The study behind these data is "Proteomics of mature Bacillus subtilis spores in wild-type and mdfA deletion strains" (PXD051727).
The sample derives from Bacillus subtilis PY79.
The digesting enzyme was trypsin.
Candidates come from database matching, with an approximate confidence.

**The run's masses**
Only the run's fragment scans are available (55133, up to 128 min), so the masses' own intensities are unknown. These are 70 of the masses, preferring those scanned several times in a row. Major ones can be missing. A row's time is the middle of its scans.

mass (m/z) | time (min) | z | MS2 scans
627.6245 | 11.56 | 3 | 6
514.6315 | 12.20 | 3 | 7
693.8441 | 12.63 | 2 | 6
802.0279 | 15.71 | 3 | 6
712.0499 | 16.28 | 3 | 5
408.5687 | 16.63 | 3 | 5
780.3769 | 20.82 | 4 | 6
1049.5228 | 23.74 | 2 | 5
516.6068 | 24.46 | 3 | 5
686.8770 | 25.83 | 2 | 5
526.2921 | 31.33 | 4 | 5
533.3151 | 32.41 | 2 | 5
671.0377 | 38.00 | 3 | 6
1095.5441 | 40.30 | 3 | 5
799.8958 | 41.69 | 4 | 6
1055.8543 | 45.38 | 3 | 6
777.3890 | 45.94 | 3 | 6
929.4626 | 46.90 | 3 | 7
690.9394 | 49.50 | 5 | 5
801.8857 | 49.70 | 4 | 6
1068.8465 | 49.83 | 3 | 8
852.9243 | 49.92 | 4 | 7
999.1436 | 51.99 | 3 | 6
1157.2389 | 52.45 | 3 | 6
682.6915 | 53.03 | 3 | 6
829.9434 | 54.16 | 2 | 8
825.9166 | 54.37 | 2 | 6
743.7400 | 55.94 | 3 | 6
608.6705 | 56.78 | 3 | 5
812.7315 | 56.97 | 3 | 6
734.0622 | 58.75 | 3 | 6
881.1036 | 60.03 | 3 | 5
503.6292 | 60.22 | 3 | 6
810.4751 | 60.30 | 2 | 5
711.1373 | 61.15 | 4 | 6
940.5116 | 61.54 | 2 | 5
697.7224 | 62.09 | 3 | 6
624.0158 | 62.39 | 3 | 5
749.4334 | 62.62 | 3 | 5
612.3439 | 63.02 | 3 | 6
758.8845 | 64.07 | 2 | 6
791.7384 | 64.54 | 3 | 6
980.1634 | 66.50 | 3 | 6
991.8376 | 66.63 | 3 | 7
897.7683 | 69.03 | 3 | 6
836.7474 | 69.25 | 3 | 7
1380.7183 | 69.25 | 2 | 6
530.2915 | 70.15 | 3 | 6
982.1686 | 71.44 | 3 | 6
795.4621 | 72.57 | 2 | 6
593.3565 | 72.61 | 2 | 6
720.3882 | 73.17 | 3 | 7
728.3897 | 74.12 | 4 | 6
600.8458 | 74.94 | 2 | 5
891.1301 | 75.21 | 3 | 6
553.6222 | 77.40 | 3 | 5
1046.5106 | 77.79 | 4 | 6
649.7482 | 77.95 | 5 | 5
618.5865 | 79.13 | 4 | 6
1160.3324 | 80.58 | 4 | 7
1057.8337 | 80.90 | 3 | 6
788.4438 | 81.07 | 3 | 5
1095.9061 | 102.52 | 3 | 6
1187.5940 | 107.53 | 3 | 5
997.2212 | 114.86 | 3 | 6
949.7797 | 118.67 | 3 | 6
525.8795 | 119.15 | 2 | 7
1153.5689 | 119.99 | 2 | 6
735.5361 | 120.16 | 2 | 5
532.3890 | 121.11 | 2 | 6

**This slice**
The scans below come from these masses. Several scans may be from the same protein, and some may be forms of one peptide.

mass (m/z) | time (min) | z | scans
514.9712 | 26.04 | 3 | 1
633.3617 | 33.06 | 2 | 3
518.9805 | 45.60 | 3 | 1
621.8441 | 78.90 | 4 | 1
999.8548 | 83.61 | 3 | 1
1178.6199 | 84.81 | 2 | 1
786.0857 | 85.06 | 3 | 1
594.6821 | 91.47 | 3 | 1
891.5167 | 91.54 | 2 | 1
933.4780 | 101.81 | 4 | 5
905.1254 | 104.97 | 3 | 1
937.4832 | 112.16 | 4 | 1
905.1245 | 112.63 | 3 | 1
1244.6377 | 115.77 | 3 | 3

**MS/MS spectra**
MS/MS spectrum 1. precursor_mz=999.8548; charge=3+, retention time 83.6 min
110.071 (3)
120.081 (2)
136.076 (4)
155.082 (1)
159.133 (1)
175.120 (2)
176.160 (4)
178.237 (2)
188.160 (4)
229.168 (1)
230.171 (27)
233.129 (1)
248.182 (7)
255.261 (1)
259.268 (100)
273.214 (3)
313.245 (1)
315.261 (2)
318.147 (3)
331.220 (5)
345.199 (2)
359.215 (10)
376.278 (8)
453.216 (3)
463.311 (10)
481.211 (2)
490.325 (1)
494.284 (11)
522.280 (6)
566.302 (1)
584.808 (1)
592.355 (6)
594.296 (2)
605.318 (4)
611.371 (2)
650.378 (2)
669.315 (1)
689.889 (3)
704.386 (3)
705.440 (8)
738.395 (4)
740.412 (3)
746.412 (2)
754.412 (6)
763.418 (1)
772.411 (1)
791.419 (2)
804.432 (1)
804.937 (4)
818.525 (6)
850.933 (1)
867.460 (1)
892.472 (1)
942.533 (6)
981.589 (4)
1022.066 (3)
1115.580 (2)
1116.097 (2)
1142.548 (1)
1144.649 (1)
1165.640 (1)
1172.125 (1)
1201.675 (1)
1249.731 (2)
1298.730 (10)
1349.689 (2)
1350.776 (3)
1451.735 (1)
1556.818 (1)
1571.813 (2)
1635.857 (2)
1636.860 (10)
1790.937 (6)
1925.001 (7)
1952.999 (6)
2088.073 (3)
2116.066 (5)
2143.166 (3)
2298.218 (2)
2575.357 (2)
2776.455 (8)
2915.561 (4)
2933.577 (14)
Matched peaks: {"y1+": 376.278, "y2+": 463.311, "y3+": 592.355, "y4+": 705.440, "y5+": 818.525, "y6+": 981.589, "y7+": 1144.649, "y8+": 1201.675, "y9+": 1298.730, "y14+": 2143.166, "b1+": 359.215, "b2+": 522.280, "b3+": 669.315, "b9+": 1571.813, "b3-CH4SO+": 605.318, "b4-CH4SO+": 704.386, "b5-CH4SO+": 791.419, "b6-CH4SO+": 892.472, "b7-CH4SO+": 1249.731, "b14-CH4SO+": 2116.066, "a1+": 331.220, "a2+": 494.284, "int. PGY": 318.147, "int. PGYY": 481.211, "int. PGYYL": 594.296, "immonium Y": 136.076, "whole tag": 230.171}
Hits: {"[+229.1629]-EYM[+15.9949]VSTK[+229.1629]EEQPGYYLLESK[+229.1629]": "probable"}
Protein: Lipoprotein YvcA (P5658_07340, A0AC61Z5D4)

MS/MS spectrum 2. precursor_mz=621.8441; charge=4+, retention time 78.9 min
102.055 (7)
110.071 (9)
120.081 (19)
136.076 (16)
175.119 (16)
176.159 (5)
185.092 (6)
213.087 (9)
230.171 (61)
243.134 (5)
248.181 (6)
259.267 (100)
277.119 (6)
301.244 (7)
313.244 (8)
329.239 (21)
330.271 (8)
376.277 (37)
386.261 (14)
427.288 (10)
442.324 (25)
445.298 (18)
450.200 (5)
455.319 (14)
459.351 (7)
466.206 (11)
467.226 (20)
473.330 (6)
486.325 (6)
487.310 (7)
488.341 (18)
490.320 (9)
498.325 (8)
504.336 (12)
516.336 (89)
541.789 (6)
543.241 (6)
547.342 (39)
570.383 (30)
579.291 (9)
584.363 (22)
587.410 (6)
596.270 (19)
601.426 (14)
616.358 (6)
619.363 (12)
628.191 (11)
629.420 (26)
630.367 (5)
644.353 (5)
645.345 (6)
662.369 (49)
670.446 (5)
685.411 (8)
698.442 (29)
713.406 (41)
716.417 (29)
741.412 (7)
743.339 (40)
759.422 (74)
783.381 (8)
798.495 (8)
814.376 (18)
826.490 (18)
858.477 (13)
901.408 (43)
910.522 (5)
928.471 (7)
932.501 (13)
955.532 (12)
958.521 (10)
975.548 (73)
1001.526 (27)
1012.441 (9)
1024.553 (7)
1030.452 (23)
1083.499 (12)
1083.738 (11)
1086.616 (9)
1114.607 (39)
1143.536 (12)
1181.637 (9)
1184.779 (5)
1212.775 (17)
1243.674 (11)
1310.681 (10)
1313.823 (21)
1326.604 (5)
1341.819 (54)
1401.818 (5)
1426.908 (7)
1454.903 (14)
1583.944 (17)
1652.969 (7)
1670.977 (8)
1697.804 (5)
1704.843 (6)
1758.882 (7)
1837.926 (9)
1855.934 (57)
Matched peaks: {"y1+": 175.119, "y3+": 467.226, "y4+": 596.270, "y5+": 743.339, "y6+": 814.376, "y7+": 901.408, "y8+": 1030.452, "y9+": 1143.536, "y12+": 1758.882, "y13+": 1855.934, "y13++": 928.471, "b2+": 445.298, "b3+": 516.336, "b4+": 629.420, "b6+": 1083.738, "b7+": 1212.775, "b8+": 1341.819, "b9+": 1454.903, "b10+": 1583.944, "b11+": 1670.977, "b13+++": 630.367, "y3-NH3+": 450.200, "y8-H2O+": 1012.441, "y13-H2O+": 1837.926, "b2-H2O+": 427.288, "b3-H2O+": 498.325, "b11-H2O+": 1652.969, "a1+": 330.271, "a3+": 488.341, "a4+": 601.426, "a7+": 1184.779, "a8+": 1313.823, "a9+": 1426.908, "int. PK[+229.1629]E": 584.363, "int. PK[+229.1629]EE": 713.406, "int. PK[+229.1629]EEL": 826.490, "int. PK[+229.1629]EELE": 955.532, "immonium E": 102.055, "immonium F": 120.081, "immonium Y": 136.076, "whole tag": 230.171}
Hits: {"K[+229.1629]SALPK[+229.1629]EELESAFEYER": "secure"}
Protein: Spore coat protein I (cotI, O34656)

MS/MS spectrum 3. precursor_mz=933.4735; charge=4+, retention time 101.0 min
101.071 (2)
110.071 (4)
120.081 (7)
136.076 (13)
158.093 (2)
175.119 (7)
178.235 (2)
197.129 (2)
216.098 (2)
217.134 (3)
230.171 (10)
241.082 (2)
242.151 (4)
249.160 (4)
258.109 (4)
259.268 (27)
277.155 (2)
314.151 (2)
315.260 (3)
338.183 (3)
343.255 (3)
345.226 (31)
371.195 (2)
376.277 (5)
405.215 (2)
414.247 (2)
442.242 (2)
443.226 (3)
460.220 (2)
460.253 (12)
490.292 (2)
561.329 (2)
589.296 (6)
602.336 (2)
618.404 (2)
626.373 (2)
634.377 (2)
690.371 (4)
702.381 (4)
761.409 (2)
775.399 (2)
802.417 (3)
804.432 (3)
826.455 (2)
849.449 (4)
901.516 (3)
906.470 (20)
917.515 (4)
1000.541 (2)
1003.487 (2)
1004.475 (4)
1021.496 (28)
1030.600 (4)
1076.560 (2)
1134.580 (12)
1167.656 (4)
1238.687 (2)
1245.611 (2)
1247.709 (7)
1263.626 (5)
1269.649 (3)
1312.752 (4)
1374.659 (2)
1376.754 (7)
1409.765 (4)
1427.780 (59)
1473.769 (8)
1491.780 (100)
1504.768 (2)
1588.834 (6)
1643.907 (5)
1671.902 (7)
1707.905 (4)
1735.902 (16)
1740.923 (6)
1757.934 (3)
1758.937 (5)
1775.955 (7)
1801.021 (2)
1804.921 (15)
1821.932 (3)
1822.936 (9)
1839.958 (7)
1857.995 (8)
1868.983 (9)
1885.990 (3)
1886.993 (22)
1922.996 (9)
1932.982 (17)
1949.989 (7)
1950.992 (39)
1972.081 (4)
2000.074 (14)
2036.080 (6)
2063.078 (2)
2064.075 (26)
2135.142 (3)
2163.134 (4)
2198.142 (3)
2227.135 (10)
Matched peaks: {"y1+": 175.119, "y3+": 345.226, "y4+": 460.253, "y5+": 589.296, "y6+": 702.381, "y7+": 849.449, "y8+": 906.470, "y9+": 1021.496, "y10+": 1134.580, "y11+": 1263.626, "y13+": 1504.768, "b1+": 343.255, "b2+": 490.292, "b3+": 561.329, "b4+": 690.371, "b5+": 761.409, "b7+": 1247.709, "b8+": 1376.754, "b9+": 1491.780, "b10+": 1588.834, "b11+": 1735.902, "b12+": 1822.936, "b13+": 1950.992, "b14+": 2064.075, "b15+": 2227.135, "y1-NH3+": 158.093, "y4-H2O+": 442.242, "y4-NH3+": 443.226, "y9-H2O+": 1003.487, "y9-NH3+": 1004.475, "y11-H2O+": 1245.611, "y12-NH3+": 1374.659, "b4-CH4SO+": 626.373, "b6-CH4SO+": 826.455, "b8-CH4SO+": 1312.752, "b9-CH4SO+": 1427.780, "b9-H2O+": 1473.769, "b11-CH4SO+": 1671.902, "b12-CH4SO+": 1758.937, "b12-H2O+": 1804.921, "b13-CH4SO+": 1886.993, "b13-H2O+": 1932.982, "b14-CH4SO+": 2000.074, "b15-CH4SO+": 2163.134, "a1+": 315.260, "a11+": 1707.905, "a13+": 1922.996, "a14+": 2036.080, "int. SQ": 216.098, "int. QL": 242.151, "int. LY-CO": 249.160, "int. QE": 258.109, "int. LY": 277.155, "int. LQE": 371.195, "int. QLY": 405.215, "int. PFSQ": 460.220, "int. K[+229.1629]ED": 602.336, "immonium Q": 101.071, "immonium F": 120.081, "immonium Y": 136.076, "whole tag": 230.171}
Hits: {"[+229.1629]-LM[+15.9949]AEAEK[+229.1629]EDPFSQLYLQEIDGFIEDGLR": "probable"}
Protein: Spore coat protein I (cotI, O34656)

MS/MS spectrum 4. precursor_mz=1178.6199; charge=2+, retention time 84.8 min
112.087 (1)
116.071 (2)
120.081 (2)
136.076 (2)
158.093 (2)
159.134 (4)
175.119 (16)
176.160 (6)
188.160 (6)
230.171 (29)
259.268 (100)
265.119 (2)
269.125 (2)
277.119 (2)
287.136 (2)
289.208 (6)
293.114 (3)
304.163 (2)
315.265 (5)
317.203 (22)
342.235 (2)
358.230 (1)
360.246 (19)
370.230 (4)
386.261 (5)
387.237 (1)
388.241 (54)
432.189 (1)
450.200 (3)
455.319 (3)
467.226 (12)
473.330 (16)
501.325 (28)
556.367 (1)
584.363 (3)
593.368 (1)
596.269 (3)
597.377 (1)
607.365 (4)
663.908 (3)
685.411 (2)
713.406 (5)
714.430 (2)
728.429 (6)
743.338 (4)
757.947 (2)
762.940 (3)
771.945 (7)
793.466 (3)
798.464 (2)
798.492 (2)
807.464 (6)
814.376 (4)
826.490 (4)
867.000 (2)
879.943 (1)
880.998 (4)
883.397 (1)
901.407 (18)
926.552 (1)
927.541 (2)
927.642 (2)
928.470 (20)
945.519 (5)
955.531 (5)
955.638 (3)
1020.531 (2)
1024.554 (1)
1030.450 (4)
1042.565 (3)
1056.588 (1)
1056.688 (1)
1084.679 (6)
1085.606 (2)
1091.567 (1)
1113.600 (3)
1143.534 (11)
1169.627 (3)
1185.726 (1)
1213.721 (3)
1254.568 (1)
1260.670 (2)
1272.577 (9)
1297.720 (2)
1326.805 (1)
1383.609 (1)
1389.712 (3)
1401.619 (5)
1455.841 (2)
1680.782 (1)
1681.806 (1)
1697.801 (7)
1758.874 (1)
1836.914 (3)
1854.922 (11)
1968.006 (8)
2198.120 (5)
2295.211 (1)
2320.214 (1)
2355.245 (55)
Compared with scan 2, this peptide measures about 128.12 Da lighter. The peaks in common include that scan's y4+, y5+, y6+, y7+, y8+, y9+, y12+ and y13++. Moved by the same mass: scan 2's b6+ to 955.638 (b5+ here), b8+ to 1213.721 (b7+ here), b9+ to 1326.805 (b8+ here), b10+ to 1455.841 (b9+ here).
Matched peaks: {"y1+": 175.119, "y2+": 304.163, "y3+": 467.226, "y4+": 596.269, "y5+": 743.338, "y6+": 814.376, "y7+": 901.407, "y8+": 1030.450, "y9+": 1143.534, "y10+": 1272.577, "y11+": 1401.619, "y12+": 1758.874, "y12++": 879.943, "y13++": 928.470, "y15++": 1020.531, "b1+": 317.203, "b2+": 388.241, "b3+": 501.325, "b5+": 955.638, "b6+": 1084.679, "b7+": 1213.721, "b8+": 1326.805, "b8++": 663.908, "b9+": 1455.841, "b9++": 728.429, "b10++": 771.945, "b11++": 807.464, "b12++": 880.998, "b13++": 945.519, "b15++": 1091.567, "y1-NH3+": 158.093, "y2-NH3+": 287.136, "y3-NH3+": 450.200, "y7-H2O+": 883.397, "y10-H2O+": 1254.568, "y11-H2O+": 1383.609, "b2-H2O+": 370.230, "b10-H2O++": 762.940, "b11-H2O++": 798.464, "a1+": 289.208, "a2+": 360.246, "a3+": 473.330, "a5+": 927.642, "a6+": 1056.688, "a7+": 1185.726, "precursor-H2O++": 1169.627, "int. EY-CO": 265.119, "int. FE": 277.119, "int. EY": 293.114, "int. PK[+229.1629]": 455.319, "int. PK[+229.1629]E": 584.363, "int. PK[+229.1629]EE": 713.406, "int. PK[+229.1629]EEL": 826.490, "int. PK[+229.1629]EELE": 955.531, "immonium R-NH3": 112.087, "immonium F": 120.081, "immonium Y": 136.076, "whole tag": 230.171}
Hits: {"[+229.1629]-SALPK[+229.1629]EELESAFEYER": "probable"}
Protein: Spore coat protein I (cotI, O34656)

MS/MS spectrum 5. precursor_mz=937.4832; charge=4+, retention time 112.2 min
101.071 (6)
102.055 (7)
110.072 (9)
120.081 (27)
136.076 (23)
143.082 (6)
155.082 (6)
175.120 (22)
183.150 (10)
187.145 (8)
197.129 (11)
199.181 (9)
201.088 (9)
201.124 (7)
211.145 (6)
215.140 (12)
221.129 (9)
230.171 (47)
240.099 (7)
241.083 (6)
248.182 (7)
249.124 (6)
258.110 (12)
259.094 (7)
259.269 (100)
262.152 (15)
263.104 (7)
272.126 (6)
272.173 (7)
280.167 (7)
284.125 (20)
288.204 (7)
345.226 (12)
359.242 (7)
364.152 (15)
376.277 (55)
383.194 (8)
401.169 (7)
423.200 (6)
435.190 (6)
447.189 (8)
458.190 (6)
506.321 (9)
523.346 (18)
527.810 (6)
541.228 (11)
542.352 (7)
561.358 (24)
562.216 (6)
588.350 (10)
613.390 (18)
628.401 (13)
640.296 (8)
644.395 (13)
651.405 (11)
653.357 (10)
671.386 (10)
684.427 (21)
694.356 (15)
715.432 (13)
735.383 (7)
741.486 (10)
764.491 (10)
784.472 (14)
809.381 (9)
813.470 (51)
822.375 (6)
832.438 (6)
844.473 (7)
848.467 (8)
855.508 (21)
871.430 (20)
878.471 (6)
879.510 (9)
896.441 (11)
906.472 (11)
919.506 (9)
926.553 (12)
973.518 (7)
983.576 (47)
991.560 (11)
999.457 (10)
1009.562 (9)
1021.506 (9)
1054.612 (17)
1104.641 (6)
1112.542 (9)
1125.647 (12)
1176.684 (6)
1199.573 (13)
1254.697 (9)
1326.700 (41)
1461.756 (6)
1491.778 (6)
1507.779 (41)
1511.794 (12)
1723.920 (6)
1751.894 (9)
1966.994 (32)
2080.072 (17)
Matched peaks: {"y1+": 175.120, "y2+": 288.204, "y3+": 345.226, "y8+": 906.472, "y9+": 1021.506, "b9+": 1507.779, "b11+": 1751.894, "b13+": 1966.994, "b14+": 2080.072, "immonium Q": 101.071, "immonium E": 102.055, "immonium F": 120.081, "immonium Y": 136.076, "whole tag": 230.171}
Hits: {"[+229.1629]-LM[+31.9898]AEAEK[+229.1629]EDPFSQLYLQEIDGFIEDGLR": "uncertain"}
Protein: Spore coat protein I (cotI, O34656), if the peptide is right

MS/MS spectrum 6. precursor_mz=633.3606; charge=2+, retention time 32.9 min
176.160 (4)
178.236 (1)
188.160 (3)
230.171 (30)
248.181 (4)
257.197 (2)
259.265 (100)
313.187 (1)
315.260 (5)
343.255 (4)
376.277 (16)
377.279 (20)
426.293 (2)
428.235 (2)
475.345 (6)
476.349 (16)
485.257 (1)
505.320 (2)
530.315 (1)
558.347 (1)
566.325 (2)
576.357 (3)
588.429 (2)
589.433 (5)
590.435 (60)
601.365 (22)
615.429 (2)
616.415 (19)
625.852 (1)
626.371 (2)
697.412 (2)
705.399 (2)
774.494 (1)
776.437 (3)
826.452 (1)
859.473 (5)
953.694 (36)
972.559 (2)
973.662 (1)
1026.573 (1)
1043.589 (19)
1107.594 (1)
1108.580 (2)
Matched peaks: {"y1+": 376.277, "y2+": 505.320, "y3+": 576.357, "y4+": 705.399, "y5+": 776.437, "b1+": 343.255, "y3-H2O+": 558.347, "y6-CH4SO+": 859.473, "b2-CH4SO+": 426.293, "b4-CH4SO+": 626.371, "b5-CH4SO+": 697.412, "b6-CH4SO+": 826.452, "a1+": 315.260, "precursor-CH4SO++": 601.365, "whole tag": 230.171}
Hits: {"[+229.1629]-LM[+15.9949]AEAEK[+229.1629]": "probable"}
Protein: Spore coat protein I (cotI, O34656)

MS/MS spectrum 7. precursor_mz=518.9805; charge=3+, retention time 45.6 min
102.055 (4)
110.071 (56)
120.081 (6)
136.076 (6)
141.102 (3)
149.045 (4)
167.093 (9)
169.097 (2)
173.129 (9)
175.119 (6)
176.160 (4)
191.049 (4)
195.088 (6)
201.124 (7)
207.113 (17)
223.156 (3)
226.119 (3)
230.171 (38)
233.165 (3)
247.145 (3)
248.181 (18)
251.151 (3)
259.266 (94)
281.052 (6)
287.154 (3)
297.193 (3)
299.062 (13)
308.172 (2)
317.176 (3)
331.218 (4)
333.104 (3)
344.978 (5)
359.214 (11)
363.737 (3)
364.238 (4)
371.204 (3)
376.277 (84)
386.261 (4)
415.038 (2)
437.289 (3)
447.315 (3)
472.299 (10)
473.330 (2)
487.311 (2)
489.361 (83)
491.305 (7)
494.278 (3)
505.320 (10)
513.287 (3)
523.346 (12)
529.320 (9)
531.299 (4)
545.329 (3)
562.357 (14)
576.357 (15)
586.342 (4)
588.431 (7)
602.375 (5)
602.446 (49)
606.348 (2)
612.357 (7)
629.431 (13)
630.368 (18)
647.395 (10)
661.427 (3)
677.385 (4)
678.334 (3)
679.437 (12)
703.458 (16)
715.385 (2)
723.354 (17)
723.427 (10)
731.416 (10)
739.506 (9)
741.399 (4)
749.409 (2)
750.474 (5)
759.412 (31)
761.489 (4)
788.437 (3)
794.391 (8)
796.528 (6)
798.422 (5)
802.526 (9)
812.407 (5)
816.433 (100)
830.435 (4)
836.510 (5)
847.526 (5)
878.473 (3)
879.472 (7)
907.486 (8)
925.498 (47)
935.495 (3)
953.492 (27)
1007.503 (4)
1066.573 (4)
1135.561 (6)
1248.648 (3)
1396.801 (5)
Matched peaks: {"y1+": 376.277, "y2+": 489.361, "y3+": 602.446, "y4+": 739.506, "y5+": 796.528, "b1+": 359.214, "b2+": 472.299, "b3+": 529.320, "b4+": 630.368, "b5+": 759.412, "b6+": 816.433, "b7+": 953.492, "b8+": 1066.573, "b4-H2O+": 612.357, "b5-H2O+": 741.399, "b6-H2O+": 798.422, "a1+": 331.218, "a4+": 602.375, "a5+": 731.416, "a6+": 788.437, "a7+": 925.498, "int. GH-CO": 167.093, "int. GH": 195.088, "int. HL-CO": 223.156, "int. HL": 251.151, "int. GHL": 308.172, "int. HLI": 364.238, "immonium E": 102.055, "immonium H": 110.071, "whole tag": 230.171}
Hits: {"[+229.1629]-ELGTEGHLIK[+229.1629]": "secure"}
Protein: DNA integrity scanning protein DisA (disA, P37573)

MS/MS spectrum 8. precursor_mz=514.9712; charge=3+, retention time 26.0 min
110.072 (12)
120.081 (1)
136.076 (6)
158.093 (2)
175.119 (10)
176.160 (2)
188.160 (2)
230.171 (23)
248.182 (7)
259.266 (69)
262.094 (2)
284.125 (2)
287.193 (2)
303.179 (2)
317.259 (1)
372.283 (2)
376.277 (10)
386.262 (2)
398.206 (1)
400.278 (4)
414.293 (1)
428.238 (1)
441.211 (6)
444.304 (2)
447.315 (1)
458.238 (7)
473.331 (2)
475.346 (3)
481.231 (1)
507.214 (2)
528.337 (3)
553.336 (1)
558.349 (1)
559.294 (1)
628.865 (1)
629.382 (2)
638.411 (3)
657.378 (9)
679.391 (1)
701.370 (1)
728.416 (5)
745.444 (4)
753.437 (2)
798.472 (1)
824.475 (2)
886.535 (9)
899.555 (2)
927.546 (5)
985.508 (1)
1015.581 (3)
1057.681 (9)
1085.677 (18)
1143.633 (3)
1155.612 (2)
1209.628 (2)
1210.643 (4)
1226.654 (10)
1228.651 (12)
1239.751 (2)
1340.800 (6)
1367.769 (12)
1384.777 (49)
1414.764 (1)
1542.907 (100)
Matched peaks: {"y1+": 175.119, "y4+": 458.238, "y6+": 886.535, "y7+": 1015.581, "y8+": 1143.633, "y9++": 628.865, "b1+": 287.193, "b2+": 400.278, "b3+": 528.337, "b4+": 657.378, "b5+": 728.416, "b6+": 1085.677, "b8+": 1239.751, "y1-NH3+": 158.093, "y4-NH3+": 441.211, "y5-NH3+": 798.472, "a2+": 372.283, "a4+": 629.382, "a6+": 1057.681, "precursor+": 1542.907, "whole tag": 230.171}
Hits: {"[+229.1629]-GLQEAK[+229.1629]PGER": "secure"}
Protein: Methionine aminopeptidase 1 (map, P19994)

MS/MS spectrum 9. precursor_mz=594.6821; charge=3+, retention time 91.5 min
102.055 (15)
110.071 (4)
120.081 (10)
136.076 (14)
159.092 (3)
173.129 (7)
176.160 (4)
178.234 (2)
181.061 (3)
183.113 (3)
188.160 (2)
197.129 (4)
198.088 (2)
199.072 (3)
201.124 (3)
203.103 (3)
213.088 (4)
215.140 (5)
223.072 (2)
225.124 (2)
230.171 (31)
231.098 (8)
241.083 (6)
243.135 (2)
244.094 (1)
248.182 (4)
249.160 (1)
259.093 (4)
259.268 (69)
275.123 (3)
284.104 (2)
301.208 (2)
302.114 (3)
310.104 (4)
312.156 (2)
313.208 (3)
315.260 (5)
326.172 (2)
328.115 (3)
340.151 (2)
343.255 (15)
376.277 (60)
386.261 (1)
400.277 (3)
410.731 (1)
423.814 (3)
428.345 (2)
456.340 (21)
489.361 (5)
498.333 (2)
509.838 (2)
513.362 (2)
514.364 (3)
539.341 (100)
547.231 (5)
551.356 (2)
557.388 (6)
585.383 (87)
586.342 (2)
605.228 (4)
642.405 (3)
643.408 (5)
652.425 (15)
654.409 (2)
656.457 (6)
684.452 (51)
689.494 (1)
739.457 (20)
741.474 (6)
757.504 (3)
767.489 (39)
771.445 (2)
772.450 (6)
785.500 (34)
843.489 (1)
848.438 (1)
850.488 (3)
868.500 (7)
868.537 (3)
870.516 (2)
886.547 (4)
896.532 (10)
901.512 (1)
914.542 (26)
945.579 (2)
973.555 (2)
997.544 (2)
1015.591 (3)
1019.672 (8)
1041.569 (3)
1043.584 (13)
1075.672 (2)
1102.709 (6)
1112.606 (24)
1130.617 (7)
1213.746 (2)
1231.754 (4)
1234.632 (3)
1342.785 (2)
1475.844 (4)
Matched peaks: {"y1+": 376.277, "y2+": 539.341, "y3+": 652.425, "y4+": 739.457, "y5+": 868.500, "y6+": 997.544, "b1+": 343.255, "b2+": 456.340, "b3+": 585.383, "b4+": 684.452, "b5+": 785.500, "b6+": 914.542, "b7+": 1043.584, "b8+": 1130.617, "y5-H2O+": 850.488, "b5-H2O+": 767.489, "b6-H2O+": 896.532, "b8-H2O+": 1112.606, "a1+": 315.260, "a2+": 428.345, "a3+": 557.388, "a4+": 656.457, "a5+": 757.504, "a6+": 886.547, "a7+": 1015.591, "int. VT-CO": 173.129, "int. VT-H2O": 183.113, "int. VT": 201.124, "int. TE-CO": 203.103, "int. TE-H2O": 213.088, "int. LE-CO": 215.140, "int. LE-H2O": 225.124, "int. TE": 231.098, "int. EE-H2O": 241.083, "int. LE": 243.135, "int. EE": 259.093, "immonium E": 102.055, "immonium Y": 136.076, "whole tag": 230.171}
Hits: {"[+229.1629]-LLEVTEESLYK[+229.1629]": "secure"}
Protein: Methionine aminopeptidase 1 (map, P19994)

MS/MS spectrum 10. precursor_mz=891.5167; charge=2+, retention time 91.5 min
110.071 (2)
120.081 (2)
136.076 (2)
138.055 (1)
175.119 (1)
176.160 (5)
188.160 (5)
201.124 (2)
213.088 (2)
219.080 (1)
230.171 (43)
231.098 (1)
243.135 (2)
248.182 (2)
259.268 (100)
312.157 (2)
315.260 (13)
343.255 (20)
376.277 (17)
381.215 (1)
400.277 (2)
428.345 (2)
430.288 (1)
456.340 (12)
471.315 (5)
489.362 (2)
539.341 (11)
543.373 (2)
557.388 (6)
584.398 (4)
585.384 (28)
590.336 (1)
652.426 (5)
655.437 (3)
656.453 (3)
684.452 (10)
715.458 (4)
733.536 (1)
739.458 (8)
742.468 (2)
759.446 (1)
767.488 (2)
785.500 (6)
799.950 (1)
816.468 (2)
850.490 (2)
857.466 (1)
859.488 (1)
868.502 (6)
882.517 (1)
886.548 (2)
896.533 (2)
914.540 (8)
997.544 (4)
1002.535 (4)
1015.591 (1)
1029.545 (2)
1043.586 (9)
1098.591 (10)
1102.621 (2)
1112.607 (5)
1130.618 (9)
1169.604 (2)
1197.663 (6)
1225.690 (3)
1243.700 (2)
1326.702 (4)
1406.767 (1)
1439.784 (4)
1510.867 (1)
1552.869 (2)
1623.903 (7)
The same neutral mass as scan 9, at another charge and at about the same time. Recurring here: scan 9's b7+, b8+, y1+, y2+, y3+, y4+, y5+ and y6+.
Matched peaks: {"y1+": 376.277, "y2+": 539.341, "y3+": 652.426, "y4+": 739.458, "y5+": 868.502, "y6+": 997.544, "y7+": 1098.591, "y8+": 1197.663, "y9+": 1326.702, "y10+": 1439.784, "b1+": 343.255, "b2+": 456.340, "b3+": 585.384, "b4+": 684.452, "b5+": 785.500, "b6+": 914.540, "b7+": 1043.586, "b8+": 1130.618, "b9+": 1243.700, "b10+": 1406.767, "y5-H2O+": 850.490, "b5-H2O+": 767.488, "b6-H2O+": 896.533, "b8-H2O+": 1112.607, "b9-H2O+": 1225.690, "a1+": 315.260, "a2+": 428.345, "a3+": 557.388, "a4+": 656.453, "a6+": 886.548, "a7+": 1015.591, "a8+": 1102.621, "precursor-H2O++": 882.517, "int. VT": 201.124, "int. TE-H2O": 213.088, "int. TE": 231.098, "int. LE": 243.135, "immonium Y": 136.076, "whole tag": 230.171}
Hits: {"[+229.1629]-LLEVTEESLYK[+229.1629]": "secure"}
Protein: Methionine aminopeptidase 1 (map, P19994)

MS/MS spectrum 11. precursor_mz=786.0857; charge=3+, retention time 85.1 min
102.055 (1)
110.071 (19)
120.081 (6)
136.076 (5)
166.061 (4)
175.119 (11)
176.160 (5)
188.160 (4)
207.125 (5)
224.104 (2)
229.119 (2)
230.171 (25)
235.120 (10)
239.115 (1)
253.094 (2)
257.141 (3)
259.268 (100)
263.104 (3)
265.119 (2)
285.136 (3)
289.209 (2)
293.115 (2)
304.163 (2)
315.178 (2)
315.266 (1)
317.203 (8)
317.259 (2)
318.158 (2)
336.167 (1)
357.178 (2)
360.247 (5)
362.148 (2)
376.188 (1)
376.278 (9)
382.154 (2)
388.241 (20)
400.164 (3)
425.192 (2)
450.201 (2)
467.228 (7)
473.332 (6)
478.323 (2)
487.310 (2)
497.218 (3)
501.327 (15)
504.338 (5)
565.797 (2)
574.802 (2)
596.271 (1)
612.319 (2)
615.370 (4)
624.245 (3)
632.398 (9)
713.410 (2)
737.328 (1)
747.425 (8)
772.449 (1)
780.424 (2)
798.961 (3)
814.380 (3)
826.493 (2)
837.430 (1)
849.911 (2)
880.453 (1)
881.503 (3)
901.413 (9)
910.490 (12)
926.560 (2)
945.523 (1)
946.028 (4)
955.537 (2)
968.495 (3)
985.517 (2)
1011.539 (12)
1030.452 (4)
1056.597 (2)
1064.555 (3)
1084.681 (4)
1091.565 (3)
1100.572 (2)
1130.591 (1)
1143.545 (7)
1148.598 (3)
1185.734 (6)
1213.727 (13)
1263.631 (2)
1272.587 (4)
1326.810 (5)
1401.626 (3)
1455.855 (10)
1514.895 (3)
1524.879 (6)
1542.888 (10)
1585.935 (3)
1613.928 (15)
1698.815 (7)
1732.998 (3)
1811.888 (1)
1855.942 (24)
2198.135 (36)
Same neutral mass as scan 4, at another charge and at about the same time. Recurring here: that scan's y3+, y4+, y6+, y7+, y8+, y9+, y10+ and y11+.
Matched peaks: {"y1+": 175.119, "y2+": 304.163, "y3+": 467.228, "y4+": 596.271, "y6+": 814.380, "y7+": 901.413, "y8+": 1030.452, "y9+": 1143.545, "y10+": 1272.587, "y11+": 1401.626, "y13+": 1855.942, "b1+": 317.203, "b2+": 388.241, "b3+": 501.327, "b5++": 478.323, "b6+": 1084.681, "b7+": 1213.727, "b8+": 1326.810, "b9+": 1455.855, "b10+": 1542.888, "b11+": 1613.928, "b13++": 945.523, "b15++": 1091.565, "y3-NH3+": 450.201, "y15-H2O++": 1011.539, "b10-H2O+": 1524.879, "b11-NH3++": 798.961, "a1+": 289.209, "a2+": 360.247, "a3+": 473.332, "a7+": 1185.734, "a10+": 1514.895, "a11+": 1585.935, "precursor-NH3+++": 780.424, "int. PK[+229.1629]EE": 713.410, "int. PK[+229.1629]EEL": 826.493, "int. PK[+229.1629]EELE": 955.537, "immonium E": 102.055, "immonium F": 120.081, "immonium Y": 136.076, "whole tag": 230.171}
Hits: {"[+229.1629]-SALPK[+229.1629]EELESAFEYER": "secure"}
Protein: Spore coat protein I (cotI, O34656)

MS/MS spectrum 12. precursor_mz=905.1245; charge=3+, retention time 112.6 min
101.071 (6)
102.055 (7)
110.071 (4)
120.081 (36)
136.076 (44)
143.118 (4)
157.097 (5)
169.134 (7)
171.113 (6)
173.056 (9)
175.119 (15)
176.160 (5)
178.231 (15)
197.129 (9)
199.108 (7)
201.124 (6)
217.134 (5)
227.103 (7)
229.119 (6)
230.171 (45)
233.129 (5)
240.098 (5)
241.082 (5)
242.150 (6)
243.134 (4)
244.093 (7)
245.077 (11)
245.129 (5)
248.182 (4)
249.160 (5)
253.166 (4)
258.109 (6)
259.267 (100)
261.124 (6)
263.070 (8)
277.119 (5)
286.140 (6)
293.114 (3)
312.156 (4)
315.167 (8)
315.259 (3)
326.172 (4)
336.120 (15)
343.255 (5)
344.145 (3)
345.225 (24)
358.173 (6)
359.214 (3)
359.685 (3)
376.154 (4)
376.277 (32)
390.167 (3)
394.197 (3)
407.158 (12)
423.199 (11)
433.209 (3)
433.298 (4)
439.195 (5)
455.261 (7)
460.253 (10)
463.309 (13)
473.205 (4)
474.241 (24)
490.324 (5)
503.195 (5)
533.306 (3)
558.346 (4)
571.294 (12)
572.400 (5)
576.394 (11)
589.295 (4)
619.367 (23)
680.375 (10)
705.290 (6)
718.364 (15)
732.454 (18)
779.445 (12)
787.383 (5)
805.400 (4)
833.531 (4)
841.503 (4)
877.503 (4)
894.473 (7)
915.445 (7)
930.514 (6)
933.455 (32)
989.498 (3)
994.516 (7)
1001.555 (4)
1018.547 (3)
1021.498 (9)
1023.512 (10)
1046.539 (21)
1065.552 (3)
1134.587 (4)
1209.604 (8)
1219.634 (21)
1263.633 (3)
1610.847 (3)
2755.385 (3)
Relative to scan 3, this peptide measures about 1017.51 Da lighter. Recurring here: scan 3's y1+, y3+, y4+, y5+, y9+, y10+ and y11+. Moved by the same mass: scan 3's b14+ to 1046.539 (b7+ here), b15+ to 1209.604 (b8+ here).
Matched peaks: {"y1+": 175.119, "y3+": 345.225, "y4+": 460.253, "y5+": 589.295, "y9+": 1021.498, "y10+": 1134.587, "y11+": 1263.633, "b1+": 359.214, "b2+": 474.241, "b3+": 571.294, "b4+": 718.364, "b5+": 805.400, "b6+": 933.455, "b7+": 1046.539, "b8+": 1209.604, "y17-H2O++": 989.498, "b5-H2O+": 787.383, "b6-H2O+": 915.445, "a7+": 1018.547, "int. IDG": 286.140, "int. IDGF": 433.209, "immonium Q": 101.071, "immonium E": 102.055, "immonium F": 120.081, "immonium Y": 136.076, "whole tag": 230.171}
Hits: {"[+229.1629]-EDPFSQLYLQEIDGFIEDGLR": "secure"}
Protein: Spore coat protein I (cotI, O34656)

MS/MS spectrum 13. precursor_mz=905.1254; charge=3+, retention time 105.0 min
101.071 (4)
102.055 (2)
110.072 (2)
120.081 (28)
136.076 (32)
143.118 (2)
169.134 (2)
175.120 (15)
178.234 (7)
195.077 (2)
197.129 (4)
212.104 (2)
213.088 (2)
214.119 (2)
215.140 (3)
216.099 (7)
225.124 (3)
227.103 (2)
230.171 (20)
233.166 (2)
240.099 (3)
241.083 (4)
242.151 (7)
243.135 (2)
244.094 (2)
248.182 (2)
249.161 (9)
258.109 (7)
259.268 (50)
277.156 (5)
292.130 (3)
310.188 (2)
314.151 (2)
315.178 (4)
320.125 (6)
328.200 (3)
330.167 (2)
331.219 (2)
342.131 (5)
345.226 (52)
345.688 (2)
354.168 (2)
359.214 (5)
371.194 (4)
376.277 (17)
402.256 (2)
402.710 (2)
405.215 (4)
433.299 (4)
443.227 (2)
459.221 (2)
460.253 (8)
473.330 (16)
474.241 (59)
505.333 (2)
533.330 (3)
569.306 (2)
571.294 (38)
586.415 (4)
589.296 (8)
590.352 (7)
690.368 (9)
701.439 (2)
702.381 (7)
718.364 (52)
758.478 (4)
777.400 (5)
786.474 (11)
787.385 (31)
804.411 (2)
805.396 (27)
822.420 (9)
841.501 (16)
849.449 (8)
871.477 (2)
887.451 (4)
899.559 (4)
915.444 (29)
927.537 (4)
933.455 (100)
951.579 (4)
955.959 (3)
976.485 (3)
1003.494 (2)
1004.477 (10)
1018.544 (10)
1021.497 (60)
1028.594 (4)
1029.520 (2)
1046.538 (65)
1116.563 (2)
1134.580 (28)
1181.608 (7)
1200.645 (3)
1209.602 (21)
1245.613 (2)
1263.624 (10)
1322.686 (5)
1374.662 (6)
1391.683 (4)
The same precursor as scan 12, but 8 min earlier. Recurring here: that scan's b8+, y1+, y3+, y4+, y5+, y9+, y10+ and y11+.
Matched peaks: {"y1+": 175.120, "y3+": 345.226, "y4+": 460.253, "y5+": 589.296, "y6+": 702.381, "y7+": 849.449, "y9+": 1021.497, "y10+": 1134.580, "y11+": 1263.624, "y12+": 1391.683, "b1+": 359.214, "b2+": 474.241, "b3+": 571.294, "b4+": 718.364, "b5+": 805.396, "b6+": 933.455, "b7+": 1046.538, "b8+": 1209.602, "b9+": 1322.686, "y3-NH3+": 328.200, "y4-NH3+": 443.227, "y9-H2O+": 1003.494, "y9-NH3+": 1004.477, "y10-H2O+": 1116.563, "y11-H2O+": 1245.613, "y12-NH3+": 1374.662, "b5-H2O+": 787.385, "b6-H2O+": 915.444, "b7-NH3+": 1029.520, "a1+": 331.219, "a4+": 690.368, "a5+": 777.400, "a7+": 1018.544, "a8+": 1181.608, "int. DP": 213.088, "int. EI-CO": 215.140, "int. SQ": 216.099, "int. EI-H2O": 225.124, "int. QE-H2O": 240.099, "int. QL": 242.151, "int. EI": 243.135, "int. LY-CO": 249.161, "int. QE": 258.109, "int. LY": 277.156, "int. DGF": 320.125, "int. LQE": 371.194, "int. QLY": 405.215, "immonium Q": 101.071, "immonium E": 102.055, "immonium F": 120.081, "immonium Y": 136.076, "whole tag": 230.171}
Hits: {"[+229.1629]-EDPFSQLYLQEIDGFIEDGLR": "secure"}
Protein: Spore coat protein I (cotI, O34656)

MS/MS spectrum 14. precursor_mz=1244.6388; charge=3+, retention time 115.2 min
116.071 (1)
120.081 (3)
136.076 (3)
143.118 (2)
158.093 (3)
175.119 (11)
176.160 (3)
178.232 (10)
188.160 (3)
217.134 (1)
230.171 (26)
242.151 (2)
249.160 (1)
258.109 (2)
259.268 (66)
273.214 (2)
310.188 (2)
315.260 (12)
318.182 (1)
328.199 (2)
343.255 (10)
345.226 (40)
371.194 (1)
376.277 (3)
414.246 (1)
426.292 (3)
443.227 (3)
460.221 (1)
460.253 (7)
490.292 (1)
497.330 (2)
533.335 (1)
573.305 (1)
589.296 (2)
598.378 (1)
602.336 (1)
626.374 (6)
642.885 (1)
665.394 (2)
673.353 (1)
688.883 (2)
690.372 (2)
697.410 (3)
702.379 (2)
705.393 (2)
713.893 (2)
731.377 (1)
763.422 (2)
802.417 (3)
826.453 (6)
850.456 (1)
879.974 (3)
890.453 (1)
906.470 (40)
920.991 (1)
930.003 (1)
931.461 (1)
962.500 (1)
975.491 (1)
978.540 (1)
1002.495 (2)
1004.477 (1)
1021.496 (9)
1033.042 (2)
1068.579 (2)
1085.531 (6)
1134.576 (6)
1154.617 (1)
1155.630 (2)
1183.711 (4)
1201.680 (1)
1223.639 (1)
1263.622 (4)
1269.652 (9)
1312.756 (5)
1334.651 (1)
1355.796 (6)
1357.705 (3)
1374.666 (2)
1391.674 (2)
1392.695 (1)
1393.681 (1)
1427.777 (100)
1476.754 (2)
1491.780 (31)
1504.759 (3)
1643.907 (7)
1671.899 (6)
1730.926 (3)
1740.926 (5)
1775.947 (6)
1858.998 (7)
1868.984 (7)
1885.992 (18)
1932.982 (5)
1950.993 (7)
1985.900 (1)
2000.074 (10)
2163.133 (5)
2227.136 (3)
Matched peaks: {"y1+": 175.119, "y3+": 345.226, "y4+": 460.253, "y5+": 589.296, "y6+": 702.379, "y8+": 906.470, "y9+": 1021.496, "y10+": 1134.576, "y11+": 1263.622, "y12+": 1391.674, "y13+": 1504.759, "b1+": 343.255, "b2+": 490.292, "b4+": 690.372, "b6+": 890.453, "b8++": 688.883, "b9+": 1491.780, "b13+": 1950.993, "b15+": 2227.136, "y1-NH3+": 158.093, "y3-NH3+": 328.199, "y4-NH3+": 443.227, "y9-NH3+": 1004.477, "y12-NH3+": 1374.666, "y23-H2O++": 1476.754, "b2-CH4SO+": 426.292, "b3-CH4SO+": 497.330, "b4-CH4SO+": 626.374, "b5-CH4SO+": 697.410, "b6-CH4SO+": 826.453, "b7-CH4SO+": 1183.711, "b8-CH4SO+": 1312.756, "b9-CH4SO+": 1427.777, "b11-CH4SO+": 1671.899, "b13-H2O+": 1932.982, "b14-CH4SO+": 2000.074, "b15-CH4SO+": 2163.133, "a1+": 315.260, "a3+": 533.335, "int. GFI": 318.182, "int. LQE": 371.194, "int. PFSQ": 460.221, "int. PFSQL": 573.305, "int. K[+229.1629]ED": 602.336, "int. EK[+229.1629]ED": 731.377, "immonium F": 120.081, "immonium Y": 136.076, "whole tag": 230.171}
Hits: {"[+229.1629]-LM[+15.9949]AEAEK[+229.1629]EDPFSQLYLQEIDGFIEDGLR with an M+1 precursor": "secure"}
Protein: Spore coat protein I (cotI, O34656)

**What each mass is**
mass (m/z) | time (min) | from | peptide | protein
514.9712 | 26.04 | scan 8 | [+229.1629]-GLQEAK[+229.1629]PGER | map
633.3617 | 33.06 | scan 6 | [+229.1629]-LM[+15.9949]AEAEK[+229.1629] | cotI
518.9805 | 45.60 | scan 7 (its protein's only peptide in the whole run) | [+229.1629]-ELGTEGHLIK[+229.1629] | disA (rests on one peptide)
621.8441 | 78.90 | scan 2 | K[+229.1629]SALPK[+229.1629]EELESAFEYER | cotI
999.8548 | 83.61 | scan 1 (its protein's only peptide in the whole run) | [+229.1629]-EYM[+15.9949]VSTK[+229.1629]EEQPGYYLLESK[+229.1629] | Lipoprotein YvcA (A0AC61Z5D4) (rests on one peptide)
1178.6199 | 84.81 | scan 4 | [+229.1629]-SALPK[+229.1629]EELESAFEYER | cotI
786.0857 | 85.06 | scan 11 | [+229.1629]-SALPK[+229.1629]EELESAFEYER | cotI
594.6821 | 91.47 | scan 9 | [+229.1629]-LLEVTEESLYK[+229.1629] | map
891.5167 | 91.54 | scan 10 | [+229.1629]-LLEVTEESLYK[+229.1629] | map
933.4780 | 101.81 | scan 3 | [+229.1629]-LM[+15.9949]AEAEK[+229.1629]EDPFSQLYLQEIDGFIEDGLR | cotI
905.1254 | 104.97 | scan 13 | [+229.1629]-EDPFSQLYLQEIDGFIEDGLR | cotI
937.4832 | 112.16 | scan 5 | [+229.1629]-LM[+31.9898]AEAEK[+229.1629]EDPFSQLYLQEIDGFIEDGLR (only a guess) | cotI, if the peptide is right
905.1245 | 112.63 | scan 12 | [+229.1629]-EDPFSQLYLQEIDGFIEDGLR | cotI
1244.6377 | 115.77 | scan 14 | [+229.1629]-LM[+15.9949]AEAEK[+229.1629]EDPFSQLYLQEIDGFIEDGLR with an M+1 precursor | cotI

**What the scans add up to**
- Scans 2, 3, 4, 6, 11, 12, 13 and 14: 5 peptides of Spore coat protein I (cotI, O34656). These scans cover residues 185-212 and 331-347 of its 357 residues. Scan 5 may belong here too.
- Scans 8, 9 and 10: 2 peptides of Methionine aminopeptidase 1 (map, P19994). These scans cover residues 122-142 of its 248 residues.